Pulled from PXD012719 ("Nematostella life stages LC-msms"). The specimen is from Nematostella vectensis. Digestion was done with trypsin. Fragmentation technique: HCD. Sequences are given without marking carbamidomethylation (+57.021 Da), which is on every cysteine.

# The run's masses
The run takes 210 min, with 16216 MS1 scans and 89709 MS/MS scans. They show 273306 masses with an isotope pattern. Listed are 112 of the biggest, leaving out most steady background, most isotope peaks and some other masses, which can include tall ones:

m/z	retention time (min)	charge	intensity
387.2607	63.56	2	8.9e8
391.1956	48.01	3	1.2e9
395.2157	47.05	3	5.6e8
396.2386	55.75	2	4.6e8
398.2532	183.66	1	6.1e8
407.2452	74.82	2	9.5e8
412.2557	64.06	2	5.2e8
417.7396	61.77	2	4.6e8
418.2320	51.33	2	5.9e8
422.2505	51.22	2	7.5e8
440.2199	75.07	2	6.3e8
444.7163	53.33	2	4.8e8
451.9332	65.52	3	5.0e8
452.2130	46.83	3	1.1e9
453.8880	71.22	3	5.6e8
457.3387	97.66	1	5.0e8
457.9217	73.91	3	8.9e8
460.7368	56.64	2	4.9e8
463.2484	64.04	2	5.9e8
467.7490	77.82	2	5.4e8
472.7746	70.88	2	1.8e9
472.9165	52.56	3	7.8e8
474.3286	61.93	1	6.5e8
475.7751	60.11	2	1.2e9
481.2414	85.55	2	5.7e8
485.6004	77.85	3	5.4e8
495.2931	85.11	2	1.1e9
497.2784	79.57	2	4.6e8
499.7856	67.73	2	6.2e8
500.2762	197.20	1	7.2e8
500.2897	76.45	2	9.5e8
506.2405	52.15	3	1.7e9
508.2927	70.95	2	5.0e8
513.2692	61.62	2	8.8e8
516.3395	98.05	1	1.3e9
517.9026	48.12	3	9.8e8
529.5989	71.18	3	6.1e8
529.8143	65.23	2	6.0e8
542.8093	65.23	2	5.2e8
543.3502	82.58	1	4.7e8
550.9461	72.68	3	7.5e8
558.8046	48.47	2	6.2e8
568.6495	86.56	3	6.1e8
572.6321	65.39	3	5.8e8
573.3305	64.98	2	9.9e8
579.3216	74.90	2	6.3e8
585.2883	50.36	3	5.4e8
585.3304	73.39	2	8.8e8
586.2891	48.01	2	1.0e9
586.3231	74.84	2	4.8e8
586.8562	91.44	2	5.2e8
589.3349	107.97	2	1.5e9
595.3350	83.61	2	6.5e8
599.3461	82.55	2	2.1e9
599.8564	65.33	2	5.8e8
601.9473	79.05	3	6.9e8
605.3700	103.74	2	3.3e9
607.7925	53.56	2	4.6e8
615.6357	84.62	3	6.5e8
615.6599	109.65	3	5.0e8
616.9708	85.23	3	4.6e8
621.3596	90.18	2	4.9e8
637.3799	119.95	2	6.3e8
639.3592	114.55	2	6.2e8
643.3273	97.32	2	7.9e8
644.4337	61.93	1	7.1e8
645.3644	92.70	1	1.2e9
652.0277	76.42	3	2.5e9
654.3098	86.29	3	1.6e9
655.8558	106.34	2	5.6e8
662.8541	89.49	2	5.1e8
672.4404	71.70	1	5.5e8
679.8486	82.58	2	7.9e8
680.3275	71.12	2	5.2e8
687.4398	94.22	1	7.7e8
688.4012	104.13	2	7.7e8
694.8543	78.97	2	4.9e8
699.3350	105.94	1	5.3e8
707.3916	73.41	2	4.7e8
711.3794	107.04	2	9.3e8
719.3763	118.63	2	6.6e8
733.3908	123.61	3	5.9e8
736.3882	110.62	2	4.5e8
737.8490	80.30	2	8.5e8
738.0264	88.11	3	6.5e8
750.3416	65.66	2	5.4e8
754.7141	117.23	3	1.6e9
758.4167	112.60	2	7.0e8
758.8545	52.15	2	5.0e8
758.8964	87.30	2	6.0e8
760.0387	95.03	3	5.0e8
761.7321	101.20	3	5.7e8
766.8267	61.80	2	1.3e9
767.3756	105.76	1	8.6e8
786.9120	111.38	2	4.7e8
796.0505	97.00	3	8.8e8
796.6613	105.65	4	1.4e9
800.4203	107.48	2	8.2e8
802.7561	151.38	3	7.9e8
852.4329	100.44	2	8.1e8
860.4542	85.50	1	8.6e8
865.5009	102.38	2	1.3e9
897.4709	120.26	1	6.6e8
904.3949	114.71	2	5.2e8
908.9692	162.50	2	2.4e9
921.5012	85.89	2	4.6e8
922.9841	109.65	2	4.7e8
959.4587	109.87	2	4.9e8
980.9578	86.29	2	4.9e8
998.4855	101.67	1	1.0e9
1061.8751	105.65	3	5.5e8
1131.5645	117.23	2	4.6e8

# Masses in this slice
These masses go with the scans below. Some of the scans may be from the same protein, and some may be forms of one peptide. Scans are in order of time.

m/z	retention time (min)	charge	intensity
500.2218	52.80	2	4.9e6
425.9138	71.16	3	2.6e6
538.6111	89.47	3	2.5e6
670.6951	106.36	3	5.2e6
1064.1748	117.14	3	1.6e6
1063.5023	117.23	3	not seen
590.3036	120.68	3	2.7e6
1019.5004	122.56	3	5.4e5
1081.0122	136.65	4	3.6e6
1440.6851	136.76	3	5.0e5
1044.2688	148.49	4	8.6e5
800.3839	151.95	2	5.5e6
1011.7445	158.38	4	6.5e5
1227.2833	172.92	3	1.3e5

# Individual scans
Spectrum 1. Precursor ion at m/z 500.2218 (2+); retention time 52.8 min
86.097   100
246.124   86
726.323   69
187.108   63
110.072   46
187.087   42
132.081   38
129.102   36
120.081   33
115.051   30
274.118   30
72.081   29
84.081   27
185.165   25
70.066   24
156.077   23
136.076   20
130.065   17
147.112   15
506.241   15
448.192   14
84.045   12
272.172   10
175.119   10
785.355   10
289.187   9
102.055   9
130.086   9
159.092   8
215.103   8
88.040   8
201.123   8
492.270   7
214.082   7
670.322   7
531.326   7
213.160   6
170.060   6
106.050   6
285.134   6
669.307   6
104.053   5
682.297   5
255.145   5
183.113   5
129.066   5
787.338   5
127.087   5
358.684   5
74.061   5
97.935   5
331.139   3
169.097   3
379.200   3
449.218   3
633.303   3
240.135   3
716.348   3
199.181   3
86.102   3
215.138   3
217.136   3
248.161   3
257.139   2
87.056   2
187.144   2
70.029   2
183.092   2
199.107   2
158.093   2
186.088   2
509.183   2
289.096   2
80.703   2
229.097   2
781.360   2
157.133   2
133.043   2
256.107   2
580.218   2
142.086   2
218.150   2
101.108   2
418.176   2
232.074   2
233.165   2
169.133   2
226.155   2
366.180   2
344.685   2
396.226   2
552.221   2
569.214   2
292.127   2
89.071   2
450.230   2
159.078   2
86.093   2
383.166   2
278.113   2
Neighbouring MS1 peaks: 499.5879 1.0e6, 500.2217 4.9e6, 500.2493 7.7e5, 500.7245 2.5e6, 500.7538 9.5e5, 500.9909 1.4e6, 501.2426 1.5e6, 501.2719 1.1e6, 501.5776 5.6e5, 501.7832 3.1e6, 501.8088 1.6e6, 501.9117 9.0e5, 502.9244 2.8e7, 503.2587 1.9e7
Identified fragments: no ion series assigned
Top candidate: no confident match

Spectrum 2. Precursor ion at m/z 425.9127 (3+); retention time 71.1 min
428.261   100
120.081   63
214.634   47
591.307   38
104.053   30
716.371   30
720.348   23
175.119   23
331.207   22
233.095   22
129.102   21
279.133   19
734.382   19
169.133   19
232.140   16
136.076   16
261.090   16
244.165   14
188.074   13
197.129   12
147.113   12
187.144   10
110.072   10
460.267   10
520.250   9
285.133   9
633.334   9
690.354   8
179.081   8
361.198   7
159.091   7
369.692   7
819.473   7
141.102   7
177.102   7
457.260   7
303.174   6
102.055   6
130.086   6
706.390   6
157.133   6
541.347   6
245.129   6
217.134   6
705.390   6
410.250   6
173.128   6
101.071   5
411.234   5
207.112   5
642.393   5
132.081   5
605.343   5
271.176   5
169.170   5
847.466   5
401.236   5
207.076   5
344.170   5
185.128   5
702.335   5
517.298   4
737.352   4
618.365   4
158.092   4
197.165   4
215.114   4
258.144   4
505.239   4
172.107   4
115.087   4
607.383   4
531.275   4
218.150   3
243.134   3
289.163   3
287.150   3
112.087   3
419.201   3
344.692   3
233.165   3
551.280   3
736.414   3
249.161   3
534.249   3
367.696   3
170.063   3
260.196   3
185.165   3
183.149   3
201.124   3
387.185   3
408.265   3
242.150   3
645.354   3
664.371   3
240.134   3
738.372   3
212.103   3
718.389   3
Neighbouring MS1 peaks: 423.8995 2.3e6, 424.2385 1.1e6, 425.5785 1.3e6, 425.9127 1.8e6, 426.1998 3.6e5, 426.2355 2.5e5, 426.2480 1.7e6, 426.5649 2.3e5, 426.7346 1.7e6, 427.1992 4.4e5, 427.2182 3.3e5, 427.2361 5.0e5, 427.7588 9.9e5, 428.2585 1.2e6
Identified fragments: {"R-NH3 immonium": 112.087, "F immonium": 120.081, "y1-NH3": 158.092, "y1": 175.119, "y4 2+": 214.634, "y2-NH3": 215.114, "y2": 232.140, "y5 2+": 271.176, "b2-NH3": 287.150, "y3": 331.207, "b6 2+": 367.696, "y4-H2O": 410.250, "y4-NH3": 411.234, "b3": 419.201, "y4": 428.261, "b4": 520.250, "y5": 541.347, "a5": 605.343, "b5": 633.334, "y6": 642.393, "a6": 706.390, "b6-H2O": 716.371, "b6": 734.382, "a7": 819.473, "b7": 847.466}
Top candidate: FRDTLTLPVGR at M+1
Confidence in the match: firm
From: Amine oxidase (NEMVEDRAFT_v1g229539, A7S6X6)

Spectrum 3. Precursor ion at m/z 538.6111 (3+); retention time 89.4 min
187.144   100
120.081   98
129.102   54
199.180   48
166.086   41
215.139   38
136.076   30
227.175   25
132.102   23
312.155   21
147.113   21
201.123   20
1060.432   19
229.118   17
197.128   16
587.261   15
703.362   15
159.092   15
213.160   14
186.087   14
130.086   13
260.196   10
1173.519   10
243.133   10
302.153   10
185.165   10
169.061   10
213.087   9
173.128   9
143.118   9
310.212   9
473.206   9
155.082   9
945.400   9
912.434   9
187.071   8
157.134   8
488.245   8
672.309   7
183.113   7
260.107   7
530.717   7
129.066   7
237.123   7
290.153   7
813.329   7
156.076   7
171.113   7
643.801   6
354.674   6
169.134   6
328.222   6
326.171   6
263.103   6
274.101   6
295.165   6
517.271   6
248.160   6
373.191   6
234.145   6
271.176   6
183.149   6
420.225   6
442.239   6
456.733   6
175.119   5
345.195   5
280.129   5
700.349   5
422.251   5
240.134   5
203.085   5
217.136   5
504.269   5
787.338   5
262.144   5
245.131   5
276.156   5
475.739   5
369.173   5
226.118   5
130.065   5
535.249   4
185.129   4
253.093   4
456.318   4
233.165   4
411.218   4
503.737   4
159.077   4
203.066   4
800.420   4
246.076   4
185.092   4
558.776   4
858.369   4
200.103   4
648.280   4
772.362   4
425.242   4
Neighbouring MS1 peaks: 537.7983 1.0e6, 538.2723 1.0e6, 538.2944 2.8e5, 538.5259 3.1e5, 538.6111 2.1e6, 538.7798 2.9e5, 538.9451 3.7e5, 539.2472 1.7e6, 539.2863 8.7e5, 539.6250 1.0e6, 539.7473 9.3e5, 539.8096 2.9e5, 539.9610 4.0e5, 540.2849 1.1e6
Identified fragments: {"y1-H2O": 129.102, "y1-NH3": 130.086, "y1": 147.113, "W immonium": 159.092, "a2": 187.144, "b2-H2O": 197.128, "b2": 215.139, "y2": 234.145, "int. DSA": 274.101, "b3-H2O": 310.212, "b3": 328.222, "y3": 420.225, "y8 2+": 473.206, "y9 2+": 530.717, "y4": 535.249, "y10 2+": 587.261, "y11 2+": 643.801, "y5": 672.309, "y12 2+": 700.349, "y6": 787.338, "y7": 858.369, "y8": 945.400, "y9": 1060.432, "y10": 1173.519}
Top candidate: TLLIIDSADHDWSK
Confidence in the match: firm
From: Uncharacterized protein (NEMVEDRAFT_v1g110232, A7S9R2)

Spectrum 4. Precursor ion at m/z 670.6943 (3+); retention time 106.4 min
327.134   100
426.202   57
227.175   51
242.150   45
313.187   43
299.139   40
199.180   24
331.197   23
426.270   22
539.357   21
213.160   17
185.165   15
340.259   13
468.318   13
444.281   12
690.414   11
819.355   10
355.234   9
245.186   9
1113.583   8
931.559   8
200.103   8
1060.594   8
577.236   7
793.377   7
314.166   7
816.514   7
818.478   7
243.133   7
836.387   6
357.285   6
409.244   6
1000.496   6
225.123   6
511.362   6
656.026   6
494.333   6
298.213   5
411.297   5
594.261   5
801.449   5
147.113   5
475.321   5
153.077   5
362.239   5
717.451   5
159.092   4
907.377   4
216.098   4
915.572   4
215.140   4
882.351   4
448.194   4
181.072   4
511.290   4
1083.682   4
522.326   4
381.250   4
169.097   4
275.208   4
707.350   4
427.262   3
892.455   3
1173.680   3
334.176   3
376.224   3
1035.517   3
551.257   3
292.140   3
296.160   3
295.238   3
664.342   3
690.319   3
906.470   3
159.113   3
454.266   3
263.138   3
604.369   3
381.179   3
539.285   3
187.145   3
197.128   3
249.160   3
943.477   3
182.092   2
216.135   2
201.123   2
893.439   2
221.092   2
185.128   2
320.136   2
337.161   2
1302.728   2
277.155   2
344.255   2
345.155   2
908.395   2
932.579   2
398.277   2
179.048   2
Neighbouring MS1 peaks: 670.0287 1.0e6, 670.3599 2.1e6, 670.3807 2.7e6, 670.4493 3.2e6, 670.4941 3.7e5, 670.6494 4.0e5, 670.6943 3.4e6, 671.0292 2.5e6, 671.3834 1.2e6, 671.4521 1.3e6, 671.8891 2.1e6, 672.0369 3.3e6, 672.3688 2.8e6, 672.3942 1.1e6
Identified fragments: no ion series assigned
Top candidate: unassigned

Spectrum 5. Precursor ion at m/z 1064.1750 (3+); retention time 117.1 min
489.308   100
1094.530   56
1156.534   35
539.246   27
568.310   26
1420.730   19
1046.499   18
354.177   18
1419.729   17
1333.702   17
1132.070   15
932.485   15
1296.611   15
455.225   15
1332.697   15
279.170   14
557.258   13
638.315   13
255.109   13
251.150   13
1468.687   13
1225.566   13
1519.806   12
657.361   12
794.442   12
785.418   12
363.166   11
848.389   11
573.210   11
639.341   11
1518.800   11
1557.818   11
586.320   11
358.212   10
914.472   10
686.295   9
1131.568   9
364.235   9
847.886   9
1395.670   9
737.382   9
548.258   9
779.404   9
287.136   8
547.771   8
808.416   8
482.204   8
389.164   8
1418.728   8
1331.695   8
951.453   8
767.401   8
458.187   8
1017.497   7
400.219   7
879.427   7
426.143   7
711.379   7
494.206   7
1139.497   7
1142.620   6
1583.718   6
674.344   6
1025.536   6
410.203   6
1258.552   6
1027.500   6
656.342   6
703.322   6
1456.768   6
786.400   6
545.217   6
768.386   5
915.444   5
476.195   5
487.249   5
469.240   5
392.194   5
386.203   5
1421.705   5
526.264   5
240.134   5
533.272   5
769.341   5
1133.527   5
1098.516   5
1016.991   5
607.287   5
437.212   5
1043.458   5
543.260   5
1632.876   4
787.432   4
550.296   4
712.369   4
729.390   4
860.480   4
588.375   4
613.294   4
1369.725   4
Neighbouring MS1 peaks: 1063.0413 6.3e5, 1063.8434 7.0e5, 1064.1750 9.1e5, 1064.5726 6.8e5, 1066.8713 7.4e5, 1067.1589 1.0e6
Identified fragments: {"y2-NH3": 287.136, "y9-NH3 2+": 539.246, "b5": 543.260, "y9 2+": 547.771, "y10 2+": 613.294, "b6": 656.342, "y18 2+": 1016.991, "y18 2+ 13C": 1017.497, "b9": 1027.500, "y9": 1094.530, "b10-NH3": 1139.497, "b10": 1156.534, "y10": 1225.566, "y22-NH3 2+": 1258.552, "y11": 1296.611, "y12": 1395.670}
Top candidate: IPSNMINQEEPPSQEVVAMPCTLTAFER at M+2
Confidence in the match: good
From: Amine oxidase (NEMVEDRAFT_v1g229539, A7S6X6)

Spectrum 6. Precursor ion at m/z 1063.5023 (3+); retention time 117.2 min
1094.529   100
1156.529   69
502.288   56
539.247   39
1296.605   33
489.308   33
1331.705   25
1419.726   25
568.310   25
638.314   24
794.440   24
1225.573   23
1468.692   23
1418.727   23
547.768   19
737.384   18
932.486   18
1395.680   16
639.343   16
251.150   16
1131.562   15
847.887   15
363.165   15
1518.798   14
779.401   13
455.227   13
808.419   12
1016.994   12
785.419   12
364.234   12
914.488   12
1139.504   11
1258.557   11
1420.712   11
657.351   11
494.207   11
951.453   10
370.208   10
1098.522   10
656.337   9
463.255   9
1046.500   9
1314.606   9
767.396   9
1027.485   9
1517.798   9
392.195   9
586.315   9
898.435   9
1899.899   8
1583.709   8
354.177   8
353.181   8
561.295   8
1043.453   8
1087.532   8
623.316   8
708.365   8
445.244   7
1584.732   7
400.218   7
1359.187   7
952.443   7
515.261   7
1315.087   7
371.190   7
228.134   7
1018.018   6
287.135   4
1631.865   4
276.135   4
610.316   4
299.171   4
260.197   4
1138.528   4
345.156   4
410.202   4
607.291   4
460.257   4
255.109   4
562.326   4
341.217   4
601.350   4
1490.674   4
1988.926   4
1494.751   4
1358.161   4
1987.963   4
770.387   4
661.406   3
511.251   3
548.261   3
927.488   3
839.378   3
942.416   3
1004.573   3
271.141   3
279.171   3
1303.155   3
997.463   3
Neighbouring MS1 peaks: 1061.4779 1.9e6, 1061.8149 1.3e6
Identified fragments: {"y2-NH3": 287.135, "int. PPSQ": 410.202, "y9-NH3 2+": 539.247, "y9 2+": 547.768, "y5": 623.316, "int. PPSQEV": 638.314, "b6": 656.337, "b7": 770.387, "b8": 898.435, "y8": 997.463, "y18 2+": 1016.994, "b9": 1027.485, "y9": 1094.529, "b10-H2O": 1138.528, "b10-NH3": 1139.504, "b10": 1156.529, "y10": 1225.573, "y22-NH3 2+": 1258.557, "y11": 1296.605, "y23-H2O 2+": 1314.606, "y12": 1395.680, "y13": 1494.751}
Top candidate: IPSNMINQEEPPSQEVVAMPCTLTAFER
Confidence in the match: good
From: Amine oxidase (NEMVEDRAFT_v1g229539, A7S6X6)

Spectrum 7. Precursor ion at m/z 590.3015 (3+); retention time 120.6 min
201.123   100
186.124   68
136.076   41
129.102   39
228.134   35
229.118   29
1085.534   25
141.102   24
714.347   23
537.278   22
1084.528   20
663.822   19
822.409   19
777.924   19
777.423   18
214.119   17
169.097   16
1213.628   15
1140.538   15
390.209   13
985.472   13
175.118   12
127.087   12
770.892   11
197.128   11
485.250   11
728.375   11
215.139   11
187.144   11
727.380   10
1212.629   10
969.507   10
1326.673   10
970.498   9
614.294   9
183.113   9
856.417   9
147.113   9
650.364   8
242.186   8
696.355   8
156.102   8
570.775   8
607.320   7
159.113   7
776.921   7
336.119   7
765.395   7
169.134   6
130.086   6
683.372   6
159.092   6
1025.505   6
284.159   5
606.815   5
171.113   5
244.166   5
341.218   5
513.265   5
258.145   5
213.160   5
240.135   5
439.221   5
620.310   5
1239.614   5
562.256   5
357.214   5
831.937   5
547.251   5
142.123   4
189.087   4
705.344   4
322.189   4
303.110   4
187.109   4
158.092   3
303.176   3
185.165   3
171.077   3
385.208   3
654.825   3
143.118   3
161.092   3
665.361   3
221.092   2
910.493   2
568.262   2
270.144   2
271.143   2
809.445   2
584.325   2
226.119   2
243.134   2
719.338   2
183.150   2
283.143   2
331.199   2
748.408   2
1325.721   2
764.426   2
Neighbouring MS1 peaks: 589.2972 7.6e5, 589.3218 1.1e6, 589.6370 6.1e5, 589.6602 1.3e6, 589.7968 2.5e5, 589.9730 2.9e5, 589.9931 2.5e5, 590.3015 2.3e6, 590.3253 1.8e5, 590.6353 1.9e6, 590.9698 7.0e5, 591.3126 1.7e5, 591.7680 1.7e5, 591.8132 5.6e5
Identified fragments: {"y1-H2O": 129.102, "y1-NH3": 130.086, "Y immonium": 136.076, "y1": 147.113, "a2": 201.123, "b2": 229.118, "y2-H2O": 258.145, "y3": 439.221, "y8 2+": 513.265, "y9-NH3 2+": 562.256, "y4": 568.262, "y9 2+": 570.775, "y10 2+": 620.310, "y11-H2O 2+": 654.825, "y11 2+": 663.822, "y5": 696.355, "y12-H2O 2+": 705.344, "y12 2+": 714.347, "y13 2+": 770.892, "y6": 809.445, "y7": 910.493, "y8": 1025.505, "y9": 1140.538, "y10": 1239.614}
Top candidate: DILTSVDDTIKEYEK
Confidence in the match: firm
From: Uncharacterized protein (NEMVEDRAFT_v1g217462, A7STY6)

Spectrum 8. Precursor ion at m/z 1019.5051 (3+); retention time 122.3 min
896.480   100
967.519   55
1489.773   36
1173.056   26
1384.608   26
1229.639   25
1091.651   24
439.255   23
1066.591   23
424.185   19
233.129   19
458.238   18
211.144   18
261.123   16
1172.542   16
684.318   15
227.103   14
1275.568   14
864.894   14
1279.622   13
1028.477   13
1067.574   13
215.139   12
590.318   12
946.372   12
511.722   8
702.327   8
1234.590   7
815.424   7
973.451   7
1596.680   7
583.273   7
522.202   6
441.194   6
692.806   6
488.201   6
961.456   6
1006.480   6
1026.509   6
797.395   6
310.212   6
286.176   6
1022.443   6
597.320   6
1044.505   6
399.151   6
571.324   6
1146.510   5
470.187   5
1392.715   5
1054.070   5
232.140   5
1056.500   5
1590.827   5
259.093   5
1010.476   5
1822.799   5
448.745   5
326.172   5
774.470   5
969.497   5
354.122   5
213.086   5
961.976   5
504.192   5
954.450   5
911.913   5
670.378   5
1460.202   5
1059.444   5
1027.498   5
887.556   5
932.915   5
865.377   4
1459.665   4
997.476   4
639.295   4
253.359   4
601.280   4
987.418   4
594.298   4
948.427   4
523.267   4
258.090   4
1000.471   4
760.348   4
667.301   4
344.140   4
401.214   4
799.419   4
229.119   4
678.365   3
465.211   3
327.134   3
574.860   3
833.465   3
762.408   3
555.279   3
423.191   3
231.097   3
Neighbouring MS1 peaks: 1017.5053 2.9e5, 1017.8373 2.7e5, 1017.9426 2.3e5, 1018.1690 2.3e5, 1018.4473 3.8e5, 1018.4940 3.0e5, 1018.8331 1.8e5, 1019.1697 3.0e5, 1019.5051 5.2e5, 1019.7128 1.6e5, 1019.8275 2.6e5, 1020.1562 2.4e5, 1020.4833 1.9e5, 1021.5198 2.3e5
Identified fragments: {"b2-H2O": 213.086, "int. LT": 215.139, "int. PE": 227.103, "int. EV": 229.119, "b2": 231.097, "int. PY-CO": 233.129, "int. PC": 258.090, "int. PY": 261.123, "int. ALT": 286.176, "int. PEV": 326.172, "int. YY": 327.134, "b4-H2O": 399.151, "y3": 401.214, "int. PYY": 424.185, "int. PEVL": 439.255, "y8 2+": 448.745, "y4": 458.238, "b5-H2O": 470.187, "b5": 488.201, "int. TPCY": 522.202, "y5": 571.324, "b6-H2O": 583.273, "b6": 601.280, "y6": 670.378, "b7-H2O": 684.318, "b7": 702.327, "b8-H2O": 797.395, "y7": 799.419, "b8": 815.424, "y8": 896.480, "y9": 967.519, "y17-NH3 2+": 997.476, "b10-H2O": 1026.509, "b10-NH3": 1027.498, "b10": 1044.505, "y18 2+": 1056.500, "y10": 1066.591, "y11": 1229.639, "y12": 1392.715, "y13": 1489.773, "y14": 1590.827}
Top candidate: ETDAALTLQTPCYTPYYVAPEVLGPER at M+2
Confidence in the match: firm
From: non-specific serine/threonine protein kinase (NEMVEDRAFT_v1g207834, A7S729)

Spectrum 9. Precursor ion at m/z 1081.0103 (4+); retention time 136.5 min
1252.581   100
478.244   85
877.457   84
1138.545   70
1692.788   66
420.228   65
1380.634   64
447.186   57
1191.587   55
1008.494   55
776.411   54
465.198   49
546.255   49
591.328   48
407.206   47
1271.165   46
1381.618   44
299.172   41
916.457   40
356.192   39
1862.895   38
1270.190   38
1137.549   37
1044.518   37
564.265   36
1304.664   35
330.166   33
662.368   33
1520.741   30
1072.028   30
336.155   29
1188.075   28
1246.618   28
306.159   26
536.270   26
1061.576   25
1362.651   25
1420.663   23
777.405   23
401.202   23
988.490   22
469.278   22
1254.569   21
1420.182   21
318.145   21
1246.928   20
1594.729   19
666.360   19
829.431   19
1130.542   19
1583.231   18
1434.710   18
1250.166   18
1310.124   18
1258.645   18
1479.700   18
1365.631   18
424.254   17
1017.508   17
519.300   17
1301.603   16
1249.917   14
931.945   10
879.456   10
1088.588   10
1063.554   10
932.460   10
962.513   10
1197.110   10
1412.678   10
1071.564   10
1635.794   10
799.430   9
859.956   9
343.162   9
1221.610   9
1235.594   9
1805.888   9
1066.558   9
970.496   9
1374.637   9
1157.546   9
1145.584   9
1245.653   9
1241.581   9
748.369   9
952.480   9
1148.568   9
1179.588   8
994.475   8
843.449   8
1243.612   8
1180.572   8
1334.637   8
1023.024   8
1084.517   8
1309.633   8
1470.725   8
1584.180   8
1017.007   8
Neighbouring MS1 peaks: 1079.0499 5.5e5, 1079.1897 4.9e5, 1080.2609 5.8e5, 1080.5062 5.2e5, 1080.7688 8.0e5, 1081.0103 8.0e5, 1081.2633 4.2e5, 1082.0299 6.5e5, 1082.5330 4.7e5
Identified fragments: {"int. NAL": 299.172, "y2": 306.159, "b3-H2O": 318.145, "int. TEV": 330.166, "b3": 336.155, "int. QDV": 343.162, "y3": 407.206, "b4-H2O": 447.186, "b4": 465.198, "y4": 478.244, "a5": 536.270, "b5-H2O": 546.255, "b5": 564.265, "y5": 591.328, "y6": 662.368, "y7": 776.411, "y8": 877.457, "y9": 1008.494, "y10": 1137.549, "y10 13C": 1138.545, "b21 2+": 1148.568, "y30 3+": 1157.546, "y11": 1252.581, "y12": 1380.634, "b25 2+": 1420.663, "y13": 1479.700, "b28-NH3 2+": 1583.231, "y14": 1594.729}
Top candidate: AYTEVPSTPLHTAAVLKEEEEN[Deamidated]WQDVQDEMTNALATMR at M+2
Confidence in the match: tentative
Other possibilities: AYTEVPSTPLHTAAVLKEEEENWQDVQDEMTNALATMR at M+3 [speculative]; AYTEVPSTPLHTAAVLKEEEENWQ[Deamidated]DVQDEMTNALATMR at M+2 [speculative]
From: non-specific serine/threonine protein kinase (NEMVEDRAFT_v1g207834, A7S729)

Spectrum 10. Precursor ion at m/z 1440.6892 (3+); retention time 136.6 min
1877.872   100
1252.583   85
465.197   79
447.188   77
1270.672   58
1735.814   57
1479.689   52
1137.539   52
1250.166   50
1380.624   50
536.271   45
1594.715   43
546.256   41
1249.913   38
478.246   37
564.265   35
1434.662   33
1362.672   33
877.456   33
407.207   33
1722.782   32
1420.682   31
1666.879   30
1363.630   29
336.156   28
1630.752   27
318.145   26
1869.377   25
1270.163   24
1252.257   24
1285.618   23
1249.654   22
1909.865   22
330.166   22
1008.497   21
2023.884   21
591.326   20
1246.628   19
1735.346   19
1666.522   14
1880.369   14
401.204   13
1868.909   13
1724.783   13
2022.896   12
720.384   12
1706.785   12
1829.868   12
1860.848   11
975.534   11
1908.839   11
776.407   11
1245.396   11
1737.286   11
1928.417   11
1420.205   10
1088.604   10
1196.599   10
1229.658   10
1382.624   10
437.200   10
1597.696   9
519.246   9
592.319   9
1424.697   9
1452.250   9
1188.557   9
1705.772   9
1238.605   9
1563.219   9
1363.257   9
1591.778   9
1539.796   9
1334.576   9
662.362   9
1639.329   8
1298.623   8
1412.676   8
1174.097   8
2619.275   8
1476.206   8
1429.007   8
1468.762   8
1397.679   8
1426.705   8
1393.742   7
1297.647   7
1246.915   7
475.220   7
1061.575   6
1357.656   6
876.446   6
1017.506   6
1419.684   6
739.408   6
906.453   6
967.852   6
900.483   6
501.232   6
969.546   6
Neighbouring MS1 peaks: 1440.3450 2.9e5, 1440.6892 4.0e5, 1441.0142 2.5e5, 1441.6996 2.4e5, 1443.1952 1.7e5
Identified fragments: {"b3-H2O": 318.145, "int. TEV": 330.166, "b3": 336.156, "y3": 407.207, "a4": 437.200, "b4-H2O": 447.188, "b4": 465.197, "y4": 478.246, "a5": 536.271, "b5-H2O": 546.256, "b5": 564.265, "y5": 591.326, "y6": 662.362, "y7": 776.407, "y8": 877.456, "y9": 1008.497, "y10": 1137.539, "b11": 1196.599, "y11": 1252.583, "b12": 1297.647, "b23 2+": 1298.623, "b24 2+": 1362.672, "y12": 1380.624, "y13": 1479.689, "y14": 1594.715, "y15-NH3": 1705.772, "y15-NH3 13C": 1706.785, "y15": 1722.782, "y30 2+": 1735.346, "y33-H2O 2+": 1868.909, "y33-NH3 2+": 1869.377, "y33 2+": 1877.872, "y16": 1908.839, "y17": 2022.896, "y17 13C": 2023.884}
Top candidate: AYTEVPSTPLHTAAVLKEEEENWQDVQDEMTNALATMR at M+2
Confidence in the match: fair
Other possibilities: AYTEVPSTPLHTAAVLKEEEEN[Deamidated]WQDVQDEMTNALATMR at M+1 [speculative]
From: non-specific serine/threonine protein kinase (NEMVEDRAFT_v1g207834, A7S729)

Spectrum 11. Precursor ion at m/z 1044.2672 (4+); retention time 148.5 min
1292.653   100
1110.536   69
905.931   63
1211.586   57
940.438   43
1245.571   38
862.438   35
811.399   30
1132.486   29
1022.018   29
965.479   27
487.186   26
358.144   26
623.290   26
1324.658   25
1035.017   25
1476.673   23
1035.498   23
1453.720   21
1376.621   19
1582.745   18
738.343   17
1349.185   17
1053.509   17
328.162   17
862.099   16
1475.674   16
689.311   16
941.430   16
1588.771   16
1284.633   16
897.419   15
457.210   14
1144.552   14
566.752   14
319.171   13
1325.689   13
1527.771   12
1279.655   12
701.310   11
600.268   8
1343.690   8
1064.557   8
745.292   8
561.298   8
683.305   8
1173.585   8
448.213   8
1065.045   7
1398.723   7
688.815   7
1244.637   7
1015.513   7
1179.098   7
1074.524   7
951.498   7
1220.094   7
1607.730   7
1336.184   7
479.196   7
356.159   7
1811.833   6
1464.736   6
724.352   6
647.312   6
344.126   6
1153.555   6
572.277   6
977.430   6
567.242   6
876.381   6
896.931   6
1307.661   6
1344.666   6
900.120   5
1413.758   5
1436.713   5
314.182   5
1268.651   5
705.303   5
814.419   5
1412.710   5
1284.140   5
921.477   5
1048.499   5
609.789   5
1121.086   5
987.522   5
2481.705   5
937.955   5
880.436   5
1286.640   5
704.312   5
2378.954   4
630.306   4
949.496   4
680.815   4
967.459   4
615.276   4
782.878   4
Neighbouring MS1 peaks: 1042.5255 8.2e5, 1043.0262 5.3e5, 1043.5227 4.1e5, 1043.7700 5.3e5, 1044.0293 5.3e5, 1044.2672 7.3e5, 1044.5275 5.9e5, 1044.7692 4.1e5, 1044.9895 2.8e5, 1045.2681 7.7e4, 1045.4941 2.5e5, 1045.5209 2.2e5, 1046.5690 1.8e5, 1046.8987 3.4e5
Identified fragments: {"b3": 314.182, "int. PMD": 344.126, "b8-NH3 2+": 457.210, "b10 2+": 566.752, "b11 2+": 623.290, "y5": 647.312, "b12 2+": 688.815, "b12 2+ 13C": 689.311, "b13 2+": 738.343, "y23 3+": 862.099, "y23 3+ 13C": 862.438, "y8": 987.522, "y19 2+": 1064.557, "y20 2+": 1121.086, "b10": 1132.486, "y10": 1173.585, "y32 3+": 1211.586, "b11": 1245.571, "y11-H2O": 1268.651, "y23-NH3 2+": 1284.140, "y23-NH3 2+ 13C": 1284.633, "y23 2+": 1292.653, "y12-H2O": 1325.689, "y12": 1343.690, "y24 2+": 1349.185, "b12": 1376.621, "y25 2+": 1398.723, "b13": 1475.674, "b13 13C": 1476.673, "b14": 1588.771}
Top candidate: KANPEFNESDIMVLPMDLVNFSTHVGLADQVISHFEK at M+2
Confidence in the match: good
From: Dehydrogenase/reductase SDR family member 7 (NEMVEDRAFT_v1g130181, A7SSS1)

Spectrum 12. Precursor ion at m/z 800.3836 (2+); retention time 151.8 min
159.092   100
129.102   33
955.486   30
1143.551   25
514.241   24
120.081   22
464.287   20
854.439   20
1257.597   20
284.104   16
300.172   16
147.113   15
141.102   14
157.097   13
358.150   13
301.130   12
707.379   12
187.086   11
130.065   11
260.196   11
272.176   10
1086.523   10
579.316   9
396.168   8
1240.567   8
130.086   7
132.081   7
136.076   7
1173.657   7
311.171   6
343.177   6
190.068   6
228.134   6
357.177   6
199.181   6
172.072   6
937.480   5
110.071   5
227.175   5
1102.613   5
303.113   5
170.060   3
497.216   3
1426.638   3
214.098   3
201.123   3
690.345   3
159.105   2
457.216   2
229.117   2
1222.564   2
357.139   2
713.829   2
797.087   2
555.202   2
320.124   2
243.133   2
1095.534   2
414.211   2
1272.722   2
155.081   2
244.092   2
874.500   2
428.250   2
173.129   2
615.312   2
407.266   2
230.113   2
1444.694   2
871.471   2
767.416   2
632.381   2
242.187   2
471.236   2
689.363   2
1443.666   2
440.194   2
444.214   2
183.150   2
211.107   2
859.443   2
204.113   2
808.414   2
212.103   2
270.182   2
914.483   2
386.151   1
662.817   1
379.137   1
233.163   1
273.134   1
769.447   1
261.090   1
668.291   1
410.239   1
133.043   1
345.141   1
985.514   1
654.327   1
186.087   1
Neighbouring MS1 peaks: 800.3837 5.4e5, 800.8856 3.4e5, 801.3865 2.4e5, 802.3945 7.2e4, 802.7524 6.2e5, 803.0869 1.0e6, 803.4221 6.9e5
Identified fragments: no ion series assigned
Top candidate: unassigned

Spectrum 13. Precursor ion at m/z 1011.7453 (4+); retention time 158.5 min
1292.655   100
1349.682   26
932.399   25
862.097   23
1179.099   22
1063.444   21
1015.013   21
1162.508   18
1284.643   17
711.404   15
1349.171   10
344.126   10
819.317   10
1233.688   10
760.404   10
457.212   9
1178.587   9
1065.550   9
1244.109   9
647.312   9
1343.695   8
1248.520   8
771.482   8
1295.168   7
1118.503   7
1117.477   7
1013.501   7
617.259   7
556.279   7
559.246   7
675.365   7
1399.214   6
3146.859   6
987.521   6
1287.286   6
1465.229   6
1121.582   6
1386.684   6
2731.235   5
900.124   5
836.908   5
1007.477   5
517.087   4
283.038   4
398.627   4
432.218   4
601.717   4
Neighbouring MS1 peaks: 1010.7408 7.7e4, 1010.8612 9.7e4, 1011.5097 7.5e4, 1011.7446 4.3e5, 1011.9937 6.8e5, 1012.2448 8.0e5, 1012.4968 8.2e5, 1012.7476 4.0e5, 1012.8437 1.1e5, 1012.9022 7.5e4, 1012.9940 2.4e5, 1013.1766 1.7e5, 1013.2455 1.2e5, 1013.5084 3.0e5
Identified fragments: {"int. PMD": 344.126, "int. LPMD": 457.212, "int. PMDLV": 556.279, "b5": 559.246, "int. PEFNE": 617.259, "y5": 647.312, "y6": 760.404, "y23 3+": 862.097, "y8": 987.521, "precursor-NH3 4+": 1007.477, "y18 2+": 1015.013, "b10": 1117.477, "y21 2+": 1178.587, "y21 2+ 13C": 1179.099, "y22 2+": 1244.109, "b11": 1248.520, "y23 2+": 1292.655, "y12": 1343.695, "y24 2+": 1349.171, "y24 2+ 13C": 1349.682}
Top candidate: ANPEFNESDIMVLPMDLVNFSTHVGLADQVISHFEK
Confidence in the match: good
From: Dehydrogenase/reductase SDR family member 7 (NEMVEDRAFT_v1g130181, A7SSS1)

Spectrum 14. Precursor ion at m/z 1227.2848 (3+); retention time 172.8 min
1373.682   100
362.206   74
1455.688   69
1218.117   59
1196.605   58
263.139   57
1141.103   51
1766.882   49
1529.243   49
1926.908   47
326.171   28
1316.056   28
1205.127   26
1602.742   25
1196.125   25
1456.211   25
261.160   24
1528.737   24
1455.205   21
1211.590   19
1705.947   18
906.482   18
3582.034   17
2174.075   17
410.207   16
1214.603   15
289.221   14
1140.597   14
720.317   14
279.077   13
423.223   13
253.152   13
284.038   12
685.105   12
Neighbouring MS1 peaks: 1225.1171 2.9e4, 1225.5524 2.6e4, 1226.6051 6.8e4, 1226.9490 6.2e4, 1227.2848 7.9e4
Identified fragments: {"b2": 263.139, "int. PLD": 326.171, "b3": 362.206, "y3": 423.223, "y23 2+": 1373.682, "y24 2+": 1455.205, "y25 2+": 1528.737, "y25 2+ 13C": 1529.243, "y15": 1766.882, "y16": 1926.908}
Top candidate: YVVLFFYPLDFTFVCPTEIIAFSDRVDEFK at M+2
Confidence in the match: good
From: thioredoxin-dependent peroxiredoxin (NEMVEDRAFT_v1g198315, A7RK73)

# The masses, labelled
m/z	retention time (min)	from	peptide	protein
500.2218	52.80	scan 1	unknown	-
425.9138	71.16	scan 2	FRDTLTLPVGR at M+1	Amine oxidase (A7S6X6)
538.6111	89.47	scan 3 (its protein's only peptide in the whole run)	TLLIIDSADHDWSK	Uncharacterized protein (A7S9R2) (rests on one peptide)
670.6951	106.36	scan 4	unknown	-
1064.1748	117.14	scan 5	IPSNMINQEEPPSQEVVAMPCTLTAFER at M+2	Amine oxidase (A7S6X6)
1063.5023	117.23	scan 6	IPSNMINQEEPPSQEVVAMPCTLTAFER	Amine oxidase (A7S6X6)
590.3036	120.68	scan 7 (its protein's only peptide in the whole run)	DILTSVDDTIKEYEK	Uncharacterized protein (A7STY6) (rests on one peptide)
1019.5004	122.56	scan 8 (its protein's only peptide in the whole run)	ETDAALTLQTPCYTPYYVAPEVLGPER at M+2	non-specific serine/threonine protein kinase (A7S729) (rests on one peptide)
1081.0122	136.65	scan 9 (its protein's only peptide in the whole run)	AYTEVPSTPLHTAAVLKEEEEN[Deamidated]WQDVQDEMTNALATMR at M+2 (uncertain)	non-specific serine/threonine protein kinase (A7S729) (rests on one peptide)
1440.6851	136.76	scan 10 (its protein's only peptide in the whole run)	AYTEVPSTPLHTAAVLKEEEENWQDVQDEMTNALATMR at M+2 (uncertain)	non-specific serine/threonine protein kinase (A7S729) (rests on one peptide)
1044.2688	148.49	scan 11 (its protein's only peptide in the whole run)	KANPEFNESDIMVLPMDLVNFSTHVGLADQVISHFEK at M+2	Dehydrogenase/reductase SDR family member 7 (A7SSS1) (rests on one peptide)
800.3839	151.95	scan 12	unknown	-
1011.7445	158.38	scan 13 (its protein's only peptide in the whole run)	ANPEFNESDIMVLPMDLVNFSTHVGLADQVISHFEK	Dehydrogenase/reductase SDR family member 7 (A7SSS1) (rests on one peptide)
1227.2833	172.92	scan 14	YVVLFFYPLDFTFVCPTEIIAFSDRVDEFK at M+2	thioredoxin-dependent peroxiredoxin (A7RK73)

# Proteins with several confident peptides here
- Scans 2, 5 and 6: 2 peptides of Amine oxidase (NEMVEDRAFT_v1g229539, A7S6X6). These scans cover residues 419-429 and 466-493 of its 519 residues.
- Scans 8, 9 and 10: 2 peptides of non-specific serine/threonine protein kinase (NEMVEDRAFT_v1g207834, A7S729). These scans cover residues 172-198 and 286-323 of its 348 residues.
- Scans 11 and 13: 2 peptides of Dehydrogenase/reductase SDR family member 7 (NEMVEDRAFT_v1g130181, A7SSS1). These scans cover residues 53-89 of its 266 residues.